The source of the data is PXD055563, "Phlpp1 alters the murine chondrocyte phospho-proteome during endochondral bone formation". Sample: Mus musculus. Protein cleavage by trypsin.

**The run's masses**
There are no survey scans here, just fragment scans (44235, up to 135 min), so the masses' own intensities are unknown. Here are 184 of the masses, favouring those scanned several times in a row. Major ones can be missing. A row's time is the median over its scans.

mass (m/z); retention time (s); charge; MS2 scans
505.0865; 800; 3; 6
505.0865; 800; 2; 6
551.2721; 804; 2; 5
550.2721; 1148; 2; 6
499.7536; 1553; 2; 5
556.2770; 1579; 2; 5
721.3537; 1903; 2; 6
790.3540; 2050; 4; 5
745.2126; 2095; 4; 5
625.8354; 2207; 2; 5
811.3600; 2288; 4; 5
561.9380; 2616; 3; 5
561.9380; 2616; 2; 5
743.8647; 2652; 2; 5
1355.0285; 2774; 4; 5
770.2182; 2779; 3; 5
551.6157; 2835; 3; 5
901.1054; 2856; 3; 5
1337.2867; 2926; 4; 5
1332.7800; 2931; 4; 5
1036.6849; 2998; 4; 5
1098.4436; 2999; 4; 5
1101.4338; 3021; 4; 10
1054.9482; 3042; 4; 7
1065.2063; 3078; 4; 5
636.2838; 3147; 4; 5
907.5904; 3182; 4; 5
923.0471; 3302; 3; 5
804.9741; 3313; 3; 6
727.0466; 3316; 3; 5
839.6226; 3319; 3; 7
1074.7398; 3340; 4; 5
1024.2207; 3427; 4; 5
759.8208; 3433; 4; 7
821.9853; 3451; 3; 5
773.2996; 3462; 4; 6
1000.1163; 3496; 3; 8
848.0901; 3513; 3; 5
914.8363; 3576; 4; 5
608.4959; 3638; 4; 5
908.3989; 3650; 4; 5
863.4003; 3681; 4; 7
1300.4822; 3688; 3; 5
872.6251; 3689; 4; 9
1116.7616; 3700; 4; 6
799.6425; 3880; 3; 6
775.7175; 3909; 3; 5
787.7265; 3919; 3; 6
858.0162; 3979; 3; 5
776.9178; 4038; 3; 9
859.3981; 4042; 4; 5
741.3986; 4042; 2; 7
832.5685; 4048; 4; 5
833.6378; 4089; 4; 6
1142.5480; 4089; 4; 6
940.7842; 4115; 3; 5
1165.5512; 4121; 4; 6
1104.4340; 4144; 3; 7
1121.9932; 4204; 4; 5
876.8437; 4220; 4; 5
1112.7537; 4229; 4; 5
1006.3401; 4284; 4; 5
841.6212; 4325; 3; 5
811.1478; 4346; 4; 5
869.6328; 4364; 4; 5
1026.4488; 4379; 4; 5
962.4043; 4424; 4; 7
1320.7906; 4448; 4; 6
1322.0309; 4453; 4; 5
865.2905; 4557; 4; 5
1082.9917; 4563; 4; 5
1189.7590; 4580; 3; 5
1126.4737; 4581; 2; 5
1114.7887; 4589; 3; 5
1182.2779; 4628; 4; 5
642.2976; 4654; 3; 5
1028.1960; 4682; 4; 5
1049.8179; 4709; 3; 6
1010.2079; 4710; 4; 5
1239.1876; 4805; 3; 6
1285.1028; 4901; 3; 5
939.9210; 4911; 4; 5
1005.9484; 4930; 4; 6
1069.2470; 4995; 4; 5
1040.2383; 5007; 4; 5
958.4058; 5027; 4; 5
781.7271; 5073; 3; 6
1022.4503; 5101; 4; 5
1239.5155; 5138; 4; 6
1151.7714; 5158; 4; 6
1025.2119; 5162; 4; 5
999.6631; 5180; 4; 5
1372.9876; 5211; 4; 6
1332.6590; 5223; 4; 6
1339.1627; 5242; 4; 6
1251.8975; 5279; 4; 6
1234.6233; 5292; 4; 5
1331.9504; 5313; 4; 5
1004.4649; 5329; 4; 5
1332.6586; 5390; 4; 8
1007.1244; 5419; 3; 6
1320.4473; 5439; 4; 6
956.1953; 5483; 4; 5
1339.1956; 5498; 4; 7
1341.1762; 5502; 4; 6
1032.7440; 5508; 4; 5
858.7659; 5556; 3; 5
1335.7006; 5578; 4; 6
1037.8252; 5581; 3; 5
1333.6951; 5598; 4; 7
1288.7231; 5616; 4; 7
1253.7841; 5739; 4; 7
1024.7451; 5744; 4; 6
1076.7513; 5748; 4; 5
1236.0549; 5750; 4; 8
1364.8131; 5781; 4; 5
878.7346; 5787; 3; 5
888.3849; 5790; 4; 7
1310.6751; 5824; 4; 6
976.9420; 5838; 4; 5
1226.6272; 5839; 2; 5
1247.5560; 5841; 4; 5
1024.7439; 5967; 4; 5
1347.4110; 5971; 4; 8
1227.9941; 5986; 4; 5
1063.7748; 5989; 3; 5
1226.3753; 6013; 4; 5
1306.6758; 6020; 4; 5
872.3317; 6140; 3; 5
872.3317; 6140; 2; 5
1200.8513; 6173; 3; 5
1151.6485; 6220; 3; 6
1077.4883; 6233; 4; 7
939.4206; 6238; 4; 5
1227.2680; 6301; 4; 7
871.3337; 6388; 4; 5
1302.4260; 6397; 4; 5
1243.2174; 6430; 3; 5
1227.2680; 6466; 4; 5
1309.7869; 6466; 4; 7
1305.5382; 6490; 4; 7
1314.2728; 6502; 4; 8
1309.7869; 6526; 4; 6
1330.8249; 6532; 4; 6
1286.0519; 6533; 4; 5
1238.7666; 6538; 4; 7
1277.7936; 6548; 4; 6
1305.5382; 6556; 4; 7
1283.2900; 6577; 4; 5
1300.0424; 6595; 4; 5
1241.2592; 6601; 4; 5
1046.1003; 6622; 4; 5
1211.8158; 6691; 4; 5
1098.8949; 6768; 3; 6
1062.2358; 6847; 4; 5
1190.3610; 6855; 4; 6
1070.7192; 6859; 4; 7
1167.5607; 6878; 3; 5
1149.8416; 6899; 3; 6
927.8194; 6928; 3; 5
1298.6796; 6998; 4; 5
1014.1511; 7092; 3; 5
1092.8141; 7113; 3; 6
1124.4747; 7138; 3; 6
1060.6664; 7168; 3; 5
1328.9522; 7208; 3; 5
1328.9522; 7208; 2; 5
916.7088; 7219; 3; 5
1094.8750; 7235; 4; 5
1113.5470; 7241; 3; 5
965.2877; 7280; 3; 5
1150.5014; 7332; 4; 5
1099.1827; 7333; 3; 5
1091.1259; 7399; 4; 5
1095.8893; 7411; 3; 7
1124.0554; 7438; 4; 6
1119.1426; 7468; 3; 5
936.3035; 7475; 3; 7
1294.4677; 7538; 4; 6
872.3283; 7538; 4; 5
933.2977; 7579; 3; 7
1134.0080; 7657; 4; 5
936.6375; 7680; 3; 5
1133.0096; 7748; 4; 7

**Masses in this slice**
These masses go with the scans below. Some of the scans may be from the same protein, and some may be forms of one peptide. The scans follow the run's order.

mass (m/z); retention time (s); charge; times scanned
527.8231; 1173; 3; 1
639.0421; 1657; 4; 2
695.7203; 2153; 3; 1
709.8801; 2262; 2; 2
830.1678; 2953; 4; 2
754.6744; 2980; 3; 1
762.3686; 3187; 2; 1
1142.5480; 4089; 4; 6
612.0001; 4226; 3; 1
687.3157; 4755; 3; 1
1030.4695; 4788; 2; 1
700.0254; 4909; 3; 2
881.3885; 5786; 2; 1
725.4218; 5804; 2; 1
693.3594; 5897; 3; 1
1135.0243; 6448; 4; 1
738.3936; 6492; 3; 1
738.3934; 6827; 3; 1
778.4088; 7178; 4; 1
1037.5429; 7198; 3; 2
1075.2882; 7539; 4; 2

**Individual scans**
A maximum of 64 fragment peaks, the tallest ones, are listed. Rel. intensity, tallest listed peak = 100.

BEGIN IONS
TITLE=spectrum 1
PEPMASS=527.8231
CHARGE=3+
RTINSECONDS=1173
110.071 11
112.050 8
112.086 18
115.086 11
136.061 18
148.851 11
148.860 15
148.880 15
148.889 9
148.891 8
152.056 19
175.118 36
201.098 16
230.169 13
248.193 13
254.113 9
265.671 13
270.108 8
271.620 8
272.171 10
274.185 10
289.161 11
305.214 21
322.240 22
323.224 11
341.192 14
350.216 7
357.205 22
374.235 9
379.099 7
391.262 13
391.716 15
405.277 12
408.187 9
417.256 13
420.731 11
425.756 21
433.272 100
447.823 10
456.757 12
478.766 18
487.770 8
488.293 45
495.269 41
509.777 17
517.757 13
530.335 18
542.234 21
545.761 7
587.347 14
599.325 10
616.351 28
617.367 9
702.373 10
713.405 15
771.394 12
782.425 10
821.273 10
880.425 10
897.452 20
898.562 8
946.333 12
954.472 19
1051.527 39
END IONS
Interpretation: unassigned

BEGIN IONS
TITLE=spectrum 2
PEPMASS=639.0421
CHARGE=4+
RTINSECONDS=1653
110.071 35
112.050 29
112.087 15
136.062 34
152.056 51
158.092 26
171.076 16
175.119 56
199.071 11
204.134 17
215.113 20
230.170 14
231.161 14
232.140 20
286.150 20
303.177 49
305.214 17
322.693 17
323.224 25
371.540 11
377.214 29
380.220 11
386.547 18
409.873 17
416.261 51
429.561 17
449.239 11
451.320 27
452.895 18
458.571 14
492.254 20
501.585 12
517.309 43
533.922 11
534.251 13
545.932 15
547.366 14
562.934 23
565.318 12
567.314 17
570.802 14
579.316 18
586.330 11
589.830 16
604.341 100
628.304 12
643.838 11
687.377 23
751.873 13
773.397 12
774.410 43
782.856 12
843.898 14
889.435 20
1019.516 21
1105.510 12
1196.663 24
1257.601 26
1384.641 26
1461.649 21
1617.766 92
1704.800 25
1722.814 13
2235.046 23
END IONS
Interpretation: (+304.21)-RNS(+79.97)YRGHESEDSM(+15.99)STLAGR (confidence 0.99)
Source protein: Neogenin (Neo1, P97798)
Assigned peaks: y6 at 604.341, b11-H3PO4 at 1617.766, y1 at 175.119, y4 at 416.261, y3 at 303.177, y5 at 517.309, y8-CH4SO at 774.410, H immonium at 110.071, y1-NH3 at 158.092, b8 at 1384.641, b12-H3PO4 at 1704.800, y7-CH4SO at 687.377, y3-NH3 at 286.150, y9-CH4SO at 889.435, y2 at 232.140, y2-NH3 at 215.113, b7-H3PO4 2+ at 579.316, tag ion at 305.214, b3-H3PO4 2+ at 322.693, R-NH3 immonium at 112.087, a2 at 547.366, b1 2+ at 231.161, b10-H3PO4 2+ at 751.873, y11-CH4SO at 1105.510, b7 2+ at 628.304, y6-H2O at 586.330, b8-H3PO4 2+ at 643.838

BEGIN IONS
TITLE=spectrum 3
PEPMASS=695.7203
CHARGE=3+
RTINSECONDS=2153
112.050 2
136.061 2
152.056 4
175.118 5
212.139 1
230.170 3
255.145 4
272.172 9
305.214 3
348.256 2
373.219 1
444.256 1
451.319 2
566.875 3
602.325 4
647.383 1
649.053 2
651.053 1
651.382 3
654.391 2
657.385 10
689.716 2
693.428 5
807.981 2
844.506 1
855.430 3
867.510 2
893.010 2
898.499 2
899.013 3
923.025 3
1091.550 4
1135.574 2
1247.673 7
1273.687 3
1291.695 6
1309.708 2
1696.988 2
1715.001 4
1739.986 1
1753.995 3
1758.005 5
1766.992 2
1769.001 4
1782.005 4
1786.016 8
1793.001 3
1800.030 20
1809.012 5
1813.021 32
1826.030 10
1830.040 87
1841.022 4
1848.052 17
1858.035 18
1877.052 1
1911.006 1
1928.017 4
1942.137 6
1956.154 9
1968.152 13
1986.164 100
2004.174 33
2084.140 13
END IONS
Interpretation: (+304.21)-K(+304.21)APARPSS(+79.97)ASATPR (confidence 0.65); (+304.21)-K(+304.21)APARPS(+79.97)SASATPR (confidence 0.25)
Source protein: Microtubule-associated protein 1S (Map1s, Q8C052)
Assigned peaks (best match): y2 at 272.172, b8-H3PO4 2+ at 693.428, y1 at 175.118, y6 at 602.325, y2-NH3 at 255.145, y9-H3PO4 at 855.430, b5 2+ at 566.875, tag ion at 305.214, p-H2O 3+ at 689.716, b11-H3PO4 2+ at 807.981, y3 at 373.219, y4 at 444.256

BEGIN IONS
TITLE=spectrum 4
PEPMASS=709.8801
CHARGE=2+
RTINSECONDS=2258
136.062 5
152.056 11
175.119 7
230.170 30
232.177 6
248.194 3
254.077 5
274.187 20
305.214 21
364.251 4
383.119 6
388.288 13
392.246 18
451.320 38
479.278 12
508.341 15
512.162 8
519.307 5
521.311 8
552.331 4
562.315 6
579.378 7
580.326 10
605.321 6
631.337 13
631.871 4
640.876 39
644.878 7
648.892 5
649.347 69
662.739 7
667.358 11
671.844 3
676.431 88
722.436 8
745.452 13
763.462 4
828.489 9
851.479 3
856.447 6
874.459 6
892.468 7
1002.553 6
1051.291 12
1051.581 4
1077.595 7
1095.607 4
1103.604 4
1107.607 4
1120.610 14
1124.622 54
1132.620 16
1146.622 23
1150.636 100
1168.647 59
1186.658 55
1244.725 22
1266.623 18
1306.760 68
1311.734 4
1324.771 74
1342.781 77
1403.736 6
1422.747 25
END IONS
Interpretation: (+304.21)-SSPS(+79.97)PQK(+304.21) (confidence 0.85); (+304.21)-SS(+79.97)PSPQK(+304.21) (confidence 0.05)
Source protein: AP-3 complex subunit delta-1 (Ap3d1, O54774)
Assigned peaks (best match): y3 at 676.431, y1 at 451.320, tag ion at 305.214, b1 at 392.246, y4-H3PO4 at 745.452, b2 at 479.278, y2 at 579.378, a1 at 364.251

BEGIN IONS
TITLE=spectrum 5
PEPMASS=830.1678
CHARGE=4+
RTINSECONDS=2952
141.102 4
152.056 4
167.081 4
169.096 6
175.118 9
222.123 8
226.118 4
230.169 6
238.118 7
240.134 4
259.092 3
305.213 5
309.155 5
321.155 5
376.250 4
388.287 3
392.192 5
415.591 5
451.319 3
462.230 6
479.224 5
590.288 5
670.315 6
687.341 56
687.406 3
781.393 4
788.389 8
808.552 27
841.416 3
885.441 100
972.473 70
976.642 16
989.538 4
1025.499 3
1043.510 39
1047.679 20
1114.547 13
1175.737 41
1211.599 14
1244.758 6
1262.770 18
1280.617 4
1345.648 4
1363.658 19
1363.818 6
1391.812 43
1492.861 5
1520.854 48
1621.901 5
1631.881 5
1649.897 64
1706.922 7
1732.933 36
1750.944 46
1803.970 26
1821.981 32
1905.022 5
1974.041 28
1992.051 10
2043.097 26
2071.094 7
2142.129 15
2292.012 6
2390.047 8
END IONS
Interpretation: unidentified

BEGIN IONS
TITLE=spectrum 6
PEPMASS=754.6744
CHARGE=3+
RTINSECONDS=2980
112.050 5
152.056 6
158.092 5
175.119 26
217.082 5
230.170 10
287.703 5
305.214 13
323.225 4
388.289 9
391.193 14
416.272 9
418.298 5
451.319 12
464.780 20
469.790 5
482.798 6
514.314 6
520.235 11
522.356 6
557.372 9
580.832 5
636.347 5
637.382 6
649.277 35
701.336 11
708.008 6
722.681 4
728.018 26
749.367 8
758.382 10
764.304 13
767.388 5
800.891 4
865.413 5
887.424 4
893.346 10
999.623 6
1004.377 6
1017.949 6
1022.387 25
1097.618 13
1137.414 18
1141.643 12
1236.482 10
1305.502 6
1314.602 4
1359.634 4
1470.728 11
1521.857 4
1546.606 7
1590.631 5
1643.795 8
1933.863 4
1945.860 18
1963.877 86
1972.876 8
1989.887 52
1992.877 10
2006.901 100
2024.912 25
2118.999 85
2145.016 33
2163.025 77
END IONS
Interpretation: (+304.21)-LRPSTS(+79.97)VDEEDEESER (confidence 0.80); (+304.21)-LRPS(+79.97)TSVDEEDEESER (confidence 0.10); (+304.21)-LRPST(+79.97)SVDEEDEESER (confidence 0.05)
Source protein: Histone-lysine N-methyltransferase SETD1B (Setd1b, Q8CFT2)
Assigned peaks (best match): y5 at 649.277, y1 at 175.119, y8 at 1022.387, b6-H3PO4 2+ at 464.780, y9 at 1137.414, y3 at 391.193, y6 at 764.304, tag ion at 305.214, y4 at 520.235, y10 at 1236.482, y7 at 893.346, b11-H3PO4 2+ at 758.382, b2-NH3 at 557.372, y8-H2O at 1004.377, y11-H3PO4 at 1305.502, b7-H3PO4 2+ at 514.314, b2 2+ at 287.703, y14-H3PO4 at 1590.631, b1 at 418.298, b9-H3PO4 2+ at 636.347, y1-NH3 at 158.092, b13-H3PO4 2+ at 887.424

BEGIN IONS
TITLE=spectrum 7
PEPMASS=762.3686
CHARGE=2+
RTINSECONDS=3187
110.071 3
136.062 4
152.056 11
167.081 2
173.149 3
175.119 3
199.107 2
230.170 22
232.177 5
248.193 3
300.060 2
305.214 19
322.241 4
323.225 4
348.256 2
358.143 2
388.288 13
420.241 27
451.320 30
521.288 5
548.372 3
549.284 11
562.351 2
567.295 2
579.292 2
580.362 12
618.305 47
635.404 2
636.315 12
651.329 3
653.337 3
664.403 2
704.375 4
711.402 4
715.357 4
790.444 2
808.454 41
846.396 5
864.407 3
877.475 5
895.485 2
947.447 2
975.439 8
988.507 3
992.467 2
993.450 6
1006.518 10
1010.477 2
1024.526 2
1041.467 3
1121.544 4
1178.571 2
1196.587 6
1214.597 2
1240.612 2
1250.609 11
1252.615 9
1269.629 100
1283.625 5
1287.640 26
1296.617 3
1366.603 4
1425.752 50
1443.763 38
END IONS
Interpretation: (+304.21)-DES(+79.97)PMEK(+304.21) (confidence 0.99)
Source protein: Glycerol-3-phosphate acyltransferase 3 (Gpat3, Q8C0N2)
Assigned peaks: b3-H3PO4 at 618.305, y4 at 808.454, y1 at 451.320, b1 at 420.241, tag ion at 305.214, y2 at 580.362, b2 at 549.284, y6-H3PO4 at 1006.518, y5-H3PO4 at 877.475, b5-H3PO4 at 846.396, a2 at 521.288, b4-H3PO4 at 715.357, y3 at 711.402, y4-H2O at 790.444, y2-H2O at 562.351, int PME at 358.143

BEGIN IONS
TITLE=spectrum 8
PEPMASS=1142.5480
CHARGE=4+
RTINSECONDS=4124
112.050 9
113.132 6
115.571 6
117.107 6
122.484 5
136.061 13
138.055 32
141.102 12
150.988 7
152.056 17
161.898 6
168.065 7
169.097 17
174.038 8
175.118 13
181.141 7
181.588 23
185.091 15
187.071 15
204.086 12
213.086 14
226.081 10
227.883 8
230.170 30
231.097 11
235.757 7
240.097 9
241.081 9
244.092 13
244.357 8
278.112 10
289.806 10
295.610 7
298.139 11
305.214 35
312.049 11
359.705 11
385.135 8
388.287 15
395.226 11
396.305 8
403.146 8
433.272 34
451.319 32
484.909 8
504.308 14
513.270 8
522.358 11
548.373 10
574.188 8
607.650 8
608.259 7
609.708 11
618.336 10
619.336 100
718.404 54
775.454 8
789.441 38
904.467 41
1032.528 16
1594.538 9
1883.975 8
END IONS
Interpretation: (+304.21)-QADVADQQT(+79.97)TELPAEN(+0.98)GETENQSPASEEEK(+304.21)EAK(+304.21) (confidence 0.55); (+304.21)-QADVADQQT(+79.97)TELPAENGETEN(+0.98)QSPASEEEK(+304.21)EAK(+304.21) (confidence 0.10); (+304.21)-QADVADQQTTELPAENGETENQS(+79.97)PASEEEK(+304.21)EAK(+304.21) via the M+1 peak (confidence 0.05)
Source protein: Non-histone chromosomal protein HMG-14 (Hmgn1, P18608), if the peptide is right
Assigned peaks (best match): b3 at 619.336, b4 at 718.404, b6 at 904.467, b5 at 789.441, tag ion at 305.214, b1 at 433.272, y1 at 451.319, b7 at 1032.528, b2 at 504.308, int PAE at 298.139, y2 at 522.358, int N(+0.98)GET at 403.146

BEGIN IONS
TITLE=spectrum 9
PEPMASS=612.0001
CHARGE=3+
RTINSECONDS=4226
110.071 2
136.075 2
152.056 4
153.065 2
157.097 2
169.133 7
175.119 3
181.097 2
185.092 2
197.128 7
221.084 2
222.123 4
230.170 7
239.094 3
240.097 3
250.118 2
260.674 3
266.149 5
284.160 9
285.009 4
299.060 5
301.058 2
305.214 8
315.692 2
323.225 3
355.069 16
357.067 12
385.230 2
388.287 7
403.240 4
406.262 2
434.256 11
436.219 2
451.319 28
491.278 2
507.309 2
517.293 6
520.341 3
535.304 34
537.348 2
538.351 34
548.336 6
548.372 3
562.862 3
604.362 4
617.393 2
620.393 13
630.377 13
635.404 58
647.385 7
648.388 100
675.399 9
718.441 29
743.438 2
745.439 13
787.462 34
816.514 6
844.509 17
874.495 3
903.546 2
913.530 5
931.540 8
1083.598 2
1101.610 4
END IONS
Interpretation: (+304.21)-ETLPVSST(+79.97)PSK(+304.21) (confidence 0.95); (+304.21)-ETLPVSS(+79.97)TPSK(+304.21) (confidence 0.05)
Source protein: Forkhead box protein M1 (Foxm1, O08696)
Assigned peaks (best match): b3 at 648.388, y3 at 635.404, y2 at 538.351, b2 at 535.304, y4-H3PO4 at 718.441, y1 at 451.319, b5 at 844.509, b3-H2O at 630.377, b4 at 745.439, a3 at 620.393, b1 at 434.256, int PVS at 284.160, b6 at 931.540, tag ion at 305.214, int PV at 197.128, int PV-CO at 169.133, b2-H2O at 517.293, a5 at 816.514, int PVS-H2O at 266.149, b6-H2O at 913.530, y5-H3PO4 2+ at 403.240, b8-H3PO4 at 1101.610, y2-H2O at 520.341, y2-H2O 2+ at 260.674, y3-H2O at 617.393, a2 at 507.309, int PS at 185.092, a6 at 903.546, a1 at 406.262, int PS-CO at 157.097

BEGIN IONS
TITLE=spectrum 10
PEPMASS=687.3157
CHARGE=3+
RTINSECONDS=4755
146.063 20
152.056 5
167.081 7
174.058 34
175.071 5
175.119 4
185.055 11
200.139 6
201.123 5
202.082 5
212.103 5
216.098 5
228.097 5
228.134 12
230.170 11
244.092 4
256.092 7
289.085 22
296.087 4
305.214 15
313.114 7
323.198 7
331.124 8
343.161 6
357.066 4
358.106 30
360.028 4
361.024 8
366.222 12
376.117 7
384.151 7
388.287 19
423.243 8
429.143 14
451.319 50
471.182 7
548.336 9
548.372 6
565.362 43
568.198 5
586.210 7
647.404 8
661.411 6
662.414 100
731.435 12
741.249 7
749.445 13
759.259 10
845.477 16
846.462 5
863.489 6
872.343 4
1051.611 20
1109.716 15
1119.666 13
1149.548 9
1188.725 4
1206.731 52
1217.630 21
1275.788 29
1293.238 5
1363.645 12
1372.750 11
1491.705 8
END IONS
Interpretation: (+42.01)-MDSAS(+79.97)QDINLNSPNK(+304.21) (confidence 0.50); (+42.01)-MDSASQDINLNS(+79.97)PNK(+304.21) (confidence 0.30); (+42.01)-MDS(+79.97)ASQDINLNSPNK(+304.21) (confidence 0.15)
Source protein: Tumor protein D54 (Tpd52l2, Q9CYZ2)
Assigned peaks (best match): y3 at 662.414, y1 at 451.319, y2 at 565.362, b1 at 174.058, b3-H2O at 358.106, b2 at 289.085, a1 at 146.063, y5-H2O at 845.477, tag ion at 305.214, b4-H2O at 429.143, y4 at 749.445, y4-H2O 2+ at 366.222, y4-H2O at 731.435, int IN at 228.134, b7-H3PO4 at 759.259, y2-NH3 at 548.336, y5-H2O 2+ at 423.243, b3 at 376.117, y3-NH3 2+ at 323.198, y5 at 863.489, int DIN at 343.161, int IN-CO at 200.139, y5-NH3 at 846.462, int PN at 212.103, int QD-CO at 216.098, int NS at 202.082, b8-H3PO4 at 872.343, int QD at 244.092

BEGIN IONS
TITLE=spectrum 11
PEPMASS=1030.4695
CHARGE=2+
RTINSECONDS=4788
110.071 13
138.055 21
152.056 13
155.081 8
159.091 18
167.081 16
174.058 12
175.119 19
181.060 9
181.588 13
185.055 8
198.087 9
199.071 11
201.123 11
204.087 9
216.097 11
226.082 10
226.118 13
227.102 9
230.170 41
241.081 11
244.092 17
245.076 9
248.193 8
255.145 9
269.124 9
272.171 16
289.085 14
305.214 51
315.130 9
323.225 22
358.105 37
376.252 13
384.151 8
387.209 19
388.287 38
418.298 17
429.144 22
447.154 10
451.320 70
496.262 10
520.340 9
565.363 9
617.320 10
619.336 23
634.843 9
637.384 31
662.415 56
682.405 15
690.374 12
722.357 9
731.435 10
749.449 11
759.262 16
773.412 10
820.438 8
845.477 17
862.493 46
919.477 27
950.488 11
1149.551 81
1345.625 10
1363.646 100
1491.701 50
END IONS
Interpretation: (+42.01)-MDSASQDINLNS(+79.97)PNK(+304.21) (confidence 0.85); (+42.01)-MDSAS(+79.97)QDINLNSPNK(+304.21) (confidence 0.10)
Source protein: Tumor protein D54 (Tpd52l2, Q9CYZ2)
Assigned peaks (best match): y1 at 451.320, y3 at 662.415, tag ion at 305.214, b3-H2O at 358.105, b4-H2O at 429.144, y5-H3PO4 at 845.477, b7-H2O at 759.262, b2 at 289.085, b1 at 174.058, b4 at 447.154, y4-H3PO4 at 731.435, y2 at 565.363

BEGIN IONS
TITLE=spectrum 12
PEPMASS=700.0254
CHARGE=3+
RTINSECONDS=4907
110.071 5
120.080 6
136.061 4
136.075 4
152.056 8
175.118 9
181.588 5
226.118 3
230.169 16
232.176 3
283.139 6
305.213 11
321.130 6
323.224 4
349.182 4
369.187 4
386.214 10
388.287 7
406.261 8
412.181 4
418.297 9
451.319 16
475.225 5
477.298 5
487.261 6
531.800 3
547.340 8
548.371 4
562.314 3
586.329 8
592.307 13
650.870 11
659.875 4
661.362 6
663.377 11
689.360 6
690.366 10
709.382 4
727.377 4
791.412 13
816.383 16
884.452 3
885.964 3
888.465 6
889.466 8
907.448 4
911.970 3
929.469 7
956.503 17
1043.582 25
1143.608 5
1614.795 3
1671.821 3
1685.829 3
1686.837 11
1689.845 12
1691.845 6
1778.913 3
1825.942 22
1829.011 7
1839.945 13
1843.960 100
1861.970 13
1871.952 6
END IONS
Interpretation: (+304.21)-LEFFDHK(+304.21)GS(+79.97)SSR (confidence 0.90); (+304.21)-LEFFDHK(+304.21)GSS(+79.97)SR (confidence 0.05); (+304.21)-LEFFDHK(+304.21)GSSS(+79.97)R (confidence 0.05)
Source protein: Docking protein 1 (Dok1, P97465)
Assigned peaks (best match): b5 at 956.503, tag ion at 305.213, y1 at 175.118, b1 at 418.297, b2 at 547.340, F immonium at 120.080, H immonium at 110.071, y5-H3PO4 at 475.225, y3 at 349.182, y10-H3PO4 2+ at 727.377

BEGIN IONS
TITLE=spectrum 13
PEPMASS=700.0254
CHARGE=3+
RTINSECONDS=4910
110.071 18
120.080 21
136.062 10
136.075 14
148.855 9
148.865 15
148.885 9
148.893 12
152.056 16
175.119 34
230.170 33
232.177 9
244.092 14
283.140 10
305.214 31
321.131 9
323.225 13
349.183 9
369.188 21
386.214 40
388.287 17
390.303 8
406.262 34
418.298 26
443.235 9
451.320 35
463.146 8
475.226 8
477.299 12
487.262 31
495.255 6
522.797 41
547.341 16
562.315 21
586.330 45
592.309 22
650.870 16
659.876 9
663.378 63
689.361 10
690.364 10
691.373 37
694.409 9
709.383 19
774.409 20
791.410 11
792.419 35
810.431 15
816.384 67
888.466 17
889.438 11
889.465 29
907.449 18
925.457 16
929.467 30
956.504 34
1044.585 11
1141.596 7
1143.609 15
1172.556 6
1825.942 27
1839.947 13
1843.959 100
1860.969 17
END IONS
Same precursor as scan 12 and at about the same time. Recurring here: that scan's b1, b2, b5, y1 and y3.
Interpretation: (+304.21)-LEFFDHK(+304.21)GS(+79.97)SSR (confidence 0.95)
Source protein: Docking protein 1 (Dok1, P97465)
Assigned peaks: y7-H3PO4 2+ at 522.797, b5 at 956.504, y1 at 175.119, tag ion at 305.214, b1 at 418.298, F immonium at 120.080, H immonium at 110.071, b2 at 547.341, y7-H3PO4 at 1044.585, b3 at 694.409, y3 at 349.183, y5-H3PO4 at 475.226, a1 at 390.303

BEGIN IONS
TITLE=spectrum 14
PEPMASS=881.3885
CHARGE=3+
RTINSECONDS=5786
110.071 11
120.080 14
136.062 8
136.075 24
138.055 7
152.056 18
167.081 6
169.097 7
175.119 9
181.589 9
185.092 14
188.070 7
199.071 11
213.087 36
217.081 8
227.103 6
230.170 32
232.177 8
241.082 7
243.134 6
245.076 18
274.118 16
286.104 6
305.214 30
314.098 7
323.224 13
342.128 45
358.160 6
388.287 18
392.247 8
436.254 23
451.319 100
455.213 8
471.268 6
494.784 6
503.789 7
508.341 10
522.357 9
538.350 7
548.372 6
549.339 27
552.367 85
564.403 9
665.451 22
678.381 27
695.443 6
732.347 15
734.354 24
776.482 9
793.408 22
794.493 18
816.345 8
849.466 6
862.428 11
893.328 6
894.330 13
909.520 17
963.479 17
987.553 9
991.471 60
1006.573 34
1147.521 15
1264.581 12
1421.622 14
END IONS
Interpretation: (+304.21)-MLEDS(+79.97)ESS(+79.97)YEPDELTK(+304.21) via the M+1 peak (confidence 0.50); (+304.21)-MLEDS(+79.97)ES(+79.97)SYEPDELTK(+304.21) via the M+1 peak (confidence 0.25); (+304.21)-MLEDS(+79.97)ESSY(+79.97)EPDELTK(+304.21) via the M+1 peak (confidence 0.15); (+304.21)-MLEDSES(+79.97)S(+79.97)YEPDELTK(+304.21) via the M+1 peak (confidence 0.05)
Source protein: Neogenin (Neo1, P97798)
Assigned peaks (best match): y1 at 451.319, y2 at 552.367, b6-H3PO4 at 991.471, int EPD at 342.128, int PD at 213.087, y6 at 1006.573, tag ion at 305.214, b3 at 678.381, b2 at 549.339, Y immonium at 136.075, b1 at 436.254, b4 at 793.408, y3 at 665.451, int ED at 245.076, y4 at 794.493, y5 at 909.520, int PD-CO at 185.092, b5-H3PO4 at 862.428, int ES-H2O at 199.071, y4-H2O at 776.482, int ES at 217.081, int PDEL at 455.213, y6 2+ at 503.789, int LED at 358.160, int LE at 243.134, y6-H2O 2+ at 494.784, int EP at 227.103

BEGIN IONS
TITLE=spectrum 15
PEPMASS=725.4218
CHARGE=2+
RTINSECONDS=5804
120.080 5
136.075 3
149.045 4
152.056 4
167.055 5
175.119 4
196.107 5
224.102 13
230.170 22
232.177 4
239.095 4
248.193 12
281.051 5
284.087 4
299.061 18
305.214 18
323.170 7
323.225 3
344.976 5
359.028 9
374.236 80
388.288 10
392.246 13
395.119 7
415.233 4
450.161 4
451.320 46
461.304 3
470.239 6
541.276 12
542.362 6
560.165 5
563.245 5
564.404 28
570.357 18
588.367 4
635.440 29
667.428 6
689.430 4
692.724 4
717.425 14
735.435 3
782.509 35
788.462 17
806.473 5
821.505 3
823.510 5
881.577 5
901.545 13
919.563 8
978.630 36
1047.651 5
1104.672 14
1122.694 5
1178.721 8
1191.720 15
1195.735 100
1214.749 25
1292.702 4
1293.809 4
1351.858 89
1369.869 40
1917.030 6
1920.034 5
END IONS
Interpretation: (+304.21)-S(+79.97)PVFALK(+304.21) (confidence 0.99)
Source protein: Targeting protein for Xklp2 (Tpx2, A2APB8)
Assigned peaks: y1 at 451.320, y6 at 978.630, y4 at 782.509, y3 at 635.440, y2 at 564.404, b3-H3PO4 at 570.357, tag ion at 305.214, b5-H3PO4 at 788.462, b4-H3PO4 at 717.425, b6-H3PO4 at 901.545, a2 at 541.276, y5 at 881.577, F immonium at 120.080, int PVFA at 415.233

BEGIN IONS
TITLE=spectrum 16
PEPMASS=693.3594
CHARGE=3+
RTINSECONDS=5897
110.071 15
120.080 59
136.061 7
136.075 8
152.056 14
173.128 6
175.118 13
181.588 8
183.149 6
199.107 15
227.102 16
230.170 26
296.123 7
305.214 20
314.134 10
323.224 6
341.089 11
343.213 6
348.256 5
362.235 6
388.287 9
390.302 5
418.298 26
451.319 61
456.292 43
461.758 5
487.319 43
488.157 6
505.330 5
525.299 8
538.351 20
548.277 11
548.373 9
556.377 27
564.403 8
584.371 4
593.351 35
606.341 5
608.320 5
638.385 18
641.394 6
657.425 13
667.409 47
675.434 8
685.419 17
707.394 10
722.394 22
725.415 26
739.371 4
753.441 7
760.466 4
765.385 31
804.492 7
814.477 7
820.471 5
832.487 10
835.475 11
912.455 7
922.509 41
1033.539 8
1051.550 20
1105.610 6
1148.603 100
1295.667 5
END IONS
Interpretation: (+304.21)-LS(+79.97)PTFPESIEHPLAR (confidence 0.98)
Source protein: RNA-binding E3 ubiquitin-protein ligase MEX3C (Mex3c, Q05A36)
Assigned peaks: y10 at 1148.603, F immonium at 120.080, b2-H3PO4 at 487.319, y4 at 456.292, y8 at 922.509, y5 at 593.351, b4-H2O at 765.385, b1 at 418.298, y6 at 722.394, y9 at 1051.550, tag ion at 305.214, b4-H3PO4 at 685.419, int PE at 227.102, H immonium at 110.071, int PT at 199.107, y1 at 175.118, y7 at 835.475, int PES at 314.134, b5-H3PO4 at 832.487, y9-H2O at 1033.539, int PES-H2O at 296.123, b5-H2O at 912.455, y8 2+ at 461.758, a1 at 390.302, y11 at 1295.667, b3-H3PO4 at 584.371

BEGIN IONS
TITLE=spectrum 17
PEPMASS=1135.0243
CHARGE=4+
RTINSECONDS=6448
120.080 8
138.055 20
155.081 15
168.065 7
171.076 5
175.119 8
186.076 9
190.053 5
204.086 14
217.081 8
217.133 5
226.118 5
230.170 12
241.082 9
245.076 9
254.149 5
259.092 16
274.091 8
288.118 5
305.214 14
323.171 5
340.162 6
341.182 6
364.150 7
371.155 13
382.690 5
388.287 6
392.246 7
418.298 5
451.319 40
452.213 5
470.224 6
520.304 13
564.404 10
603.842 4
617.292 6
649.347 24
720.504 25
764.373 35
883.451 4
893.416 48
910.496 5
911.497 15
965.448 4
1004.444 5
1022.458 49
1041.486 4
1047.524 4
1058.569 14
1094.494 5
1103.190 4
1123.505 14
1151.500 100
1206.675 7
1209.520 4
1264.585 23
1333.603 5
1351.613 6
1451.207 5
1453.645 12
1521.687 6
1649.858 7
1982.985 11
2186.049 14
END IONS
Interpretation: (+304.21)-SQEDEEEISTSPGVSEFVSDAFDTC(+57.02)S(+79.97)LNQEDLRK(+304.21) (confidence 0.30); (+304.21)-SQEDEEEISTS(+79.97)PGVSEFVSDAFDTC(+57.02)SLNQEDLRK(+304.21) (confidence 0.25); (+304.21)-SQEDEEEISTSPGVSEFVSDAFDT(+79.97)C(+57.02)SLNQEDLRK(+304.21) (confidence 0.20)
Source protein: Synapse-associated protein 1 (Syap1, Q9D5V6), if the peptide is right
Assigned peaks (best match): b7 at 1151.500, b6 at 1022.458, b5 at 893.416, y1 at 451.319, b4 at 764.373, y3 at 720.504, b3 at 649.347, b8 at 1264.585, int EE at 259.092, int PG at 155.081, tag ion at 305.214, a7 at 1123.505, b2 at 520.304, y14-H3PO4 at 1982.985, int ED at 245.076, int EE-H2O at 241.082, int SE at 217.081, F immonium at 120.080, int SEF at 364.150, y7 at 1206.675, b1 at 392.246, y11-H3PO4 at 1649.858, b11-H2O at 1521.687, int PGVSE at 470.224, int SPGV at 341.182, b9 at 1351.613, int PGVSEF at 617.292, b6-H2O at 1004.444, b9-H2O at 1333.603, int PGV at 254.149, y7 2+ at 603.842

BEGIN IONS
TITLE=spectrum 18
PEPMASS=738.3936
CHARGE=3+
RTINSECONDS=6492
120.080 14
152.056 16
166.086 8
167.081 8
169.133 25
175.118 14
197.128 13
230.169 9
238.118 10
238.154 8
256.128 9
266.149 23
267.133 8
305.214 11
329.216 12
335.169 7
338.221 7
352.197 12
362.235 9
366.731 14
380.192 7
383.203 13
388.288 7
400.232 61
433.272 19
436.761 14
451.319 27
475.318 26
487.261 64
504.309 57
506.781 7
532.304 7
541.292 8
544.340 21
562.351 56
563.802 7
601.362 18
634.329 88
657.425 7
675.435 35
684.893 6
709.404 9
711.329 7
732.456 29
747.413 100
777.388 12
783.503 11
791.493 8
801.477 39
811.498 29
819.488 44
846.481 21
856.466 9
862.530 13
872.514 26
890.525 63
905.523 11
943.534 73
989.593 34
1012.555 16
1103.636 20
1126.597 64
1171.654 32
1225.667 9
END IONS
Interpretation: (+304.21)-GLSLGSAVNS(+79.97)PVLFSPAGR (confidence 0.99)
Source protein: Nuclear pore complex protein Nup133 (Nup133, Q8R0G9)
Assigned peaks: y7 at 747.413, y6 at 634.329, y9 at 943.534, y5 at 487.261, y11-H3PO4 at 1126.597, b7 at 890.525, y4 at 400.232, b3 at 562.351, b6 at 819.488, b6-H2O at 801.477, b4 at 675.435, b8 at 989.593, b5 at 732.456, b7-H2O at 872.514, b2 at 475.318, int PV-CO at 169.133, y8 at 846.481, b3-H2O at 544.340, b9 at 1103.636, y10-H3PO4 at 1012.555, F immonium at 120.080, y1 at 175.118, int PV at 197.128, y4-NH3 at 383.203, a7 at 862.530, tag ion at 305.214, int SPA-H2O at 238.118, y12-H3PO4 at 1225.667, b1 at 362.235, int SPA at 256.128, a6 at 791.493, y10-H3PO4 2+ at 506.781, y11-H3PO4 2+ at 563.802, b4-H2O at 657.425

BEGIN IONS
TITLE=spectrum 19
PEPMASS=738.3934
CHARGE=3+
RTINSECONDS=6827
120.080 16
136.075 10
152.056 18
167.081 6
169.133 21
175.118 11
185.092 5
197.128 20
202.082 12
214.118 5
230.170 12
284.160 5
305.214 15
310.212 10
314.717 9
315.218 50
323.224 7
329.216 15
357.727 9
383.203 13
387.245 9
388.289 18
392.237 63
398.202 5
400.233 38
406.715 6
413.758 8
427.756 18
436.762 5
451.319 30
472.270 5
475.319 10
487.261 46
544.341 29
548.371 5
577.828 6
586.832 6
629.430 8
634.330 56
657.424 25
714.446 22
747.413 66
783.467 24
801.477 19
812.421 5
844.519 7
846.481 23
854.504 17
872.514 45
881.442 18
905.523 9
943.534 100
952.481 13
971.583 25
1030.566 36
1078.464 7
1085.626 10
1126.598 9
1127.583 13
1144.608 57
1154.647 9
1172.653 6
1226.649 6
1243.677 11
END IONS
The same precursor as scan 18, but 6 min later. A modification may sit on another residue here, which would move the fragments between the two sites. Recurring here: that scan's b2, y1, y4, y5, y6, y7, y8 and y9.
Interpretation: (+304.21)-GLS(+79.97)LGSAVNSPVLFSPAGR (confidence 0.99)
Source protein: Nuclear pore complex protein Nup133 (Nup133, Q8R0G9)
Assigned peaks: y9 at 943.534, y7 at 747.413, y11 at 1144.608, y6 at 634.330, y5 at 487.261, b7-H3PO4 at 872.514, y4 at 400.233, y10 at 1030.566, b3-H3PO4 at 544.341, b4-H3PO4 at 657.424, b8-H3PO4 at 971.583, y8 at 846.481, b5-H3PO4 at 714.446, int PV-CO at 169.133, int PV at 197.128, b6-H3PO4 at 801.477, b6-H2O at 881.442, F immonium at 120.080, tag ion at 305.214, y11-NH3 at 1127.583, y4-NH3 at 383.203, b7-H2O at 952.481, int NS at 202.082, y1 at 175.118, y12 at 1243.677, b9-H3PO4 at 1085.626, int PVL at 310.212, b2 at 475.319, y11-H2O at 1126.598, y12-NH3 at 1226.649, b10-H3PO4 at 1172.653, int SP-H2O at 167.081, int SPV at 284.160, b5 at 812.421, int SP at 185.092, int VNSP at 398.202, y9 2+ at 472.270, int VN at 214.118

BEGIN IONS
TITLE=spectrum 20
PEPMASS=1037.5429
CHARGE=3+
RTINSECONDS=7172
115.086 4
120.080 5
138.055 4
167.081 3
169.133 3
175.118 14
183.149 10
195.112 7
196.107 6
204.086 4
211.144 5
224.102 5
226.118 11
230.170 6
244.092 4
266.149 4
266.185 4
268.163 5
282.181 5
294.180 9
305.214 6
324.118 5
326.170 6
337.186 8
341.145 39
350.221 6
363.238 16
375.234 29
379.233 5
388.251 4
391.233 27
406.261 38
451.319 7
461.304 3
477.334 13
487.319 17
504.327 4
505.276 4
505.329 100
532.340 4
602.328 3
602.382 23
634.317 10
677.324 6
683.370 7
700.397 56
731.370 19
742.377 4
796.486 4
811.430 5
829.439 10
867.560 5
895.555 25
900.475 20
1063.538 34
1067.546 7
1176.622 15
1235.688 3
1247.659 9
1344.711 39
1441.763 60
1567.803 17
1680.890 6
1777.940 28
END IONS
Interpretation: (+304.21)-TVPPPVPQDPLGS(+79.97)PPALYAEPLDSLR (confidence 0.99)
Source protein: Docking protein 1 (Dok1, P97465)
Assigned peaks: b2 at 505.329, y13 at 1441.763, y6 at 700.397, int PQD at 341.145, y12 at 1344.711, b1 at 406.261, y9 at 1063.538, y3 at 375.234, y17-H3PO4 at 1777.940, int VPPP at 391.233, b6 at 895.555, b3 at 602.382, y8 at 900.475, b2-H2O at 487.319, y15-H3PO4 at 1567.803, y10 at 1176.622, y1 at 175.118, a2 at 477.334, int PQ at 226.118, y7 at 829.439, int PL-CO at 183.149, int PPVPQD at 634.317, y11 at 1247.659, int VPP at 294.180, int PP at 195.112, y6-NH3 at 683.370, tag ion at 305.214, y16-H3PO4 at 1680.890, int DPL at 326.170, int PPAL at 379.233, int PL at 211.144, int PLG at 268.163, int PAL at 282.181, y7-H2O at 811.430, a6 at 867.560, int PPA at 266.149, int QD at 244.092, b5 at 796.486, b9 at 1235.688

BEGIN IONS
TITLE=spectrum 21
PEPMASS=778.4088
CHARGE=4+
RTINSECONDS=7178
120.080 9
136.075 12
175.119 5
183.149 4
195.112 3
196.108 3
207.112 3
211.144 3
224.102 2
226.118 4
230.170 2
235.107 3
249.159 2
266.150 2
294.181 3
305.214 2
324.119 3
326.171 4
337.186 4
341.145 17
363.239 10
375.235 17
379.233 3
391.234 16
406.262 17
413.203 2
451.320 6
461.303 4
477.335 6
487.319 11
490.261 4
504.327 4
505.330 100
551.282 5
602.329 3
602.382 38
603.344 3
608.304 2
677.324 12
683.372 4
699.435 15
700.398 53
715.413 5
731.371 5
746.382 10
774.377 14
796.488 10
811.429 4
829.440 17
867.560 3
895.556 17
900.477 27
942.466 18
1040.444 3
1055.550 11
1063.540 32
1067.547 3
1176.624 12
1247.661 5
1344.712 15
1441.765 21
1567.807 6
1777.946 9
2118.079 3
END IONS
The same neutral mass as scan 20, in a different charge state and at about the same time. Shared peaks include scan 20's y6, y7, y8, y9, y10, y11, y12 and y13.
Interpretation: (+304.21)-TVPPPVPQDPLGS(+79.97)PPALYAEPLDSLR (confidence 0.99)
Source protein: Docking protein 1 (Dok1, P97465)
Assigned peaks: b2 at 505.330, y6 at 700.398, b3 at 602.382, y9 at 1063.540, y8 at 900.477, y13 at 1441.765, int PQD at 341.145, y7 at 829.440, b6 at 895.556, y3 at 375.235, b1 at 406.262, int VPPP at 391.234, b4 at 699.435, y12 at 1344.712, y10 at 1176.624, Y immonium at 136.075, b2-H2O at 487.319, b5 at 796.488, y17-H3PO4 at 1777.946, y15-H3PO4 at 1567.807, a2 at 477.335, y1 at 175.119, y11 at 1247.661, int PQDPL at 551.282, y4 at 490.261, int PL-CO at 183.149, int DPL at 326.171, y6-NH3 at 683.372, int PQ at 226.118, y7-H2O at 811.429, int VPP at 294.181, int PP at 195.112, a6 at 867.560, y20-H3PO4 at 2118.079, y5 at 603.344, int PPAL at 379.233, int PL at 211.144, int YA at 235.107, int YA-CO at 207.112, int PPA at 266.150, int PLDS at 413.203, tag ion at 305.214, int PQDPLG at 608.304

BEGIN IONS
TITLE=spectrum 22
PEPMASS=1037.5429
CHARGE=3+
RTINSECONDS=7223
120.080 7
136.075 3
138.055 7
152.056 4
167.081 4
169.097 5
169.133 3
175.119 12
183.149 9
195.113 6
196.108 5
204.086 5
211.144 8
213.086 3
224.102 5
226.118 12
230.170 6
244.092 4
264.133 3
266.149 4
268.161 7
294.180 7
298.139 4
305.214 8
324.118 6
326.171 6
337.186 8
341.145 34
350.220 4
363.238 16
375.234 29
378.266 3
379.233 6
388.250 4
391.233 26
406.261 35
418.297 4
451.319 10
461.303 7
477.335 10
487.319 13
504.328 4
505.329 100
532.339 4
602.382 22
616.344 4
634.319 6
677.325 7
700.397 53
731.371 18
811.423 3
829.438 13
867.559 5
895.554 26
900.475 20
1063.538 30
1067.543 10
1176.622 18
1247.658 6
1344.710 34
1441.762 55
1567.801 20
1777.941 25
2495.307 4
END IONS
The same precursor as scan 20. The peaks in common include that scan's y6, y7, y8, y9, y10, y11, y12 and y13.
Interpretation: (+304.21)-TVPPPVPQDPLGS(+79.97)PPALYAEPLDSLR (confidence 0.99)
Source protein: Docking protein 1 (Dok1, P97465)
Assigned peaks: b2 at 505.329, y13 at 1441.762, y6 at 700.397, b1 at 406.261, y12 at 1344.710, int PQD at 341.145, y9 at 1063.538, y3 at 375.234, int VPPP at 391.233, b6 at 895.554, y17-H3PO4 at 1777.941, b3 at 602.382, y8 at 900.475, y15-H3PO4 at 1567.801, y10 at 1176.622, y7 at 829.438, b2-H2O at 487.319, y1 at 175.119, int PQ at 226.118, a2 at 477.335, int PL-CO at 183.149, tag ion at 305.214, int PL at 211.144, int VPP at 294.180, int PPAL at 379.233, y11 at 1247.658, int PPVPQD at 634.319, int DPL at 326.171, int PP at 195.113, int PA at 169.097, a6 at 867.559, int QD at 244.092, int PPA at 266.149, int PPPVPQ at 616.344, int AEP at 298.139, a1 at 378.266, int DP at 213.086, Y immonium at 136.075, y7-H2O at 811.423

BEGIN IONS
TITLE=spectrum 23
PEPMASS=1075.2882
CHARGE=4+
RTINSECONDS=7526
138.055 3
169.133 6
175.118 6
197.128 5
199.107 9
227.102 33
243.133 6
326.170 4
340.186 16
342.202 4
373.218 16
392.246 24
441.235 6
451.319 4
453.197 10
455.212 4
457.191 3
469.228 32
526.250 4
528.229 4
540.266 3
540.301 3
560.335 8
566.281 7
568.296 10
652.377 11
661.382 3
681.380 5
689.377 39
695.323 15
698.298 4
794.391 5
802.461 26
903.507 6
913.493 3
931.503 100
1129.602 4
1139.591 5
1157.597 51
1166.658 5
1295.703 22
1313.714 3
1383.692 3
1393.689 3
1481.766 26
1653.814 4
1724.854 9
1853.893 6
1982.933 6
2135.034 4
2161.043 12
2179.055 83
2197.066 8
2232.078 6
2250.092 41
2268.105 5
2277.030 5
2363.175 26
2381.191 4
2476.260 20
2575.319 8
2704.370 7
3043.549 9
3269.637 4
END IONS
Interpretation: (+304.21)-SPAELEPEPELEVLLAPVEEAGDADEGTVTRPLS(+79.97)PTR (confidence 0.95)
Source protein: RelA-associated inhibitor (Ppp1r13l, Q5I1X5)
Assigned peaks: b6 at 931.503, y21-H3PO4 at 2179.055, b8 at 1157.597, y22-H3PO4 at 2250.092, b4 at 689.377, int EP at 227.102, int ELEP at 469.228, y23-H3PO4 at 2363.175, b5 at 802.461, y14-H3PO4 at 1481.766, b1 at 392.246, y12-H3PO4 at 1295.703, int LEP at 340.186, y3 at 373.218, int PEPELE at 695.323, y6-H3PO4 at 652.377, int EPEP at 453.197, int PELEV at 568.296, int PT at 199.107, y17-H3PO4 at 1724.854, y29-H3PO4 at 3043.549, y25-H3PO4 at 2575.319, b3 at 560.335, int PEPEL at 566.281, y26-H3PO4 at 2704.370, y18-H3PO4 at 1853.893, y1 at 175.118, a6 at 903.507, int EL at 243.133, y19-H3PO4 at 1982.933, int PV-CO at 169.133, y11-H3PO4 at 1166.658, int PELEVL at 681.380, b8-H2O at 1139.591, y21 at 2277.030, int PV at 197.128, int LEV at 342.202, a8 at 1129.602, y16-H3PO4 at 1653.814, int PVEEA at 526.250, y31-H3PO4 at 3269.637, int PVE at 326.170, int PVEE at 455.212, int PAELE at 540.266, y12 at 1393.689, a4 at 661.382, b6-H2O at 913.493, b10 at 1383.692

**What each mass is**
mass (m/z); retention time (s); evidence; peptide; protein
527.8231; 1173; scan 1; not assigned; -
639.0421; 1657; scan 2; (+304.21)-RNS(+79.97)YRGHESEDSM(+15.99)STLAGR; Neo1
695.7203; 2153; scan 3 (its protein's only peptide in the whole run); (+304.21)-K(+304.21)APARPSS(+79.97)ASATPR (site uncertain); Map1s (rests on one peptide)
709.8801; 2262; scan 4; (+304.21)-SSPS(+79.97)PQK(+304.21) (site uncertain); Ap3d1
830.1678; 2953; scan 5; not assigned; -
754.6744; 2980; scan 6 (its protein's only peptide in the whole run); (+304.21)-LRPSTS(+79.97)VDEEDEESER (site uncertain); Setd1b (rests on one peptide)
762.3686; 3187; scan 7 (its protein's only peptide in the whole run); (+304.21)-DES(+79.97)PMEK(+304.21); Gpat3 (rests on one peptide)
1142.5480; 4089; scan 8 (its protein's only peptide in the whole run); (+304.21)-QADVADQQT(+79.97)TELPAEN(+0.98)GETENQSPASEEEK(+304.21)EAK(+304.21) (uncertain); Hmgn1, if the peptide is right (rests on one peptide)
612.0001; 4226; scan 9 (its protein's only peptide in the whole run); (+304.21)-ETLPVSST(+79.97)PSK(+304.21) (site uncertain); Foxm1 (rests on one peptide)
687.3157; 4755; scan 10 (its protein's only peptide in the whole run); (+42.01)-MDSAS(+79.97)QDINLNSPNK(+304.21) (site uncertain); Tpd52l2 (rests on one peptide)
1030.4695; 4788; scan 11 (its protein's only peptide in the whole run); (+42.01)-MDSASQDINLNS(+79.97)PNK(+304.21) (site uncertain); Tpd52l2 (rests on one peptide)
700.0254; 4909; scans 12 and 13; (+304.21)-LEFFDHK(+304.21)GS(+79.97)SSR; Dok1
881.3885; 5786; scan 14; (+304.21)-MLEDS(+79.97)ESS(+79.97)YEPDELTK(+304.21) via the M+1 peak (site uncertain); Neo1
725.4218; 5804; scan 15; (+304.21)-S(+79.97)PVFALK(+304.21); Tpx2
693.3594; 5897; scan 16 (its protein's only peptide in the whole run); (+304.21)-LS(+79.97)PTFPESIEHPLAR; Mex3c (rests on one peptide)
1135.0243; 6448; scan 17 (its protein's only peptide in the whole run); (+304.21)-SQEDEEEISTSPGVSEFVSDAFDTC(+57.02)S(+79.97)LNQEDLRK(+304.21) (only a guess); Syap1, if the peptide is right (rests on one peptide)
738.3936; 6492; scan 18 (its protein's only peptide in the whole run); (+304.21)-GLSLGSAVNS(+79.97)PVLFSPAGR; Nup133 (rests on one peptide)
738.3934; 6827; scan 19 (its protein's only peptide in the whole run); (+304.21)-GLS(+79.97)LGSAVNSPVLFSPAGR; Nup133 (rests on one peptide)
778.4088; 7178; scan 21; (+304.21)-TVPPPVPQDPLGS(+79.97)PPALYAEPLDSLR; Dok1
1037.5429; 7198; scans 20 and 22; (+304.21)-TVPPPVPQDPLGS(+79.97)PPALYAEPLDSLR; Dok1
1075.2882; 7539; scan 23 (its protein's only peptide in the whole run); (+304.21)-SPAELEPEPELEVLLAPVEEAGDADEGTVTRPLS(+79.97)PTR; Ppp1r13l (rests on one peptide)

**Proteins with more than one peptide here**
- Scans 2 and 14: 2 peptides of Neogenin (Neo1, P97798). These scans cover residues 1243-1261 and 1459-1474 of its 1492 residues.
- Scans 12, 13, 20, 21 and 22: 2 peptides of Docking protein 1 (Dok1, P97465). These scans cover residues 40-51 and 278-303 of its 482 residues.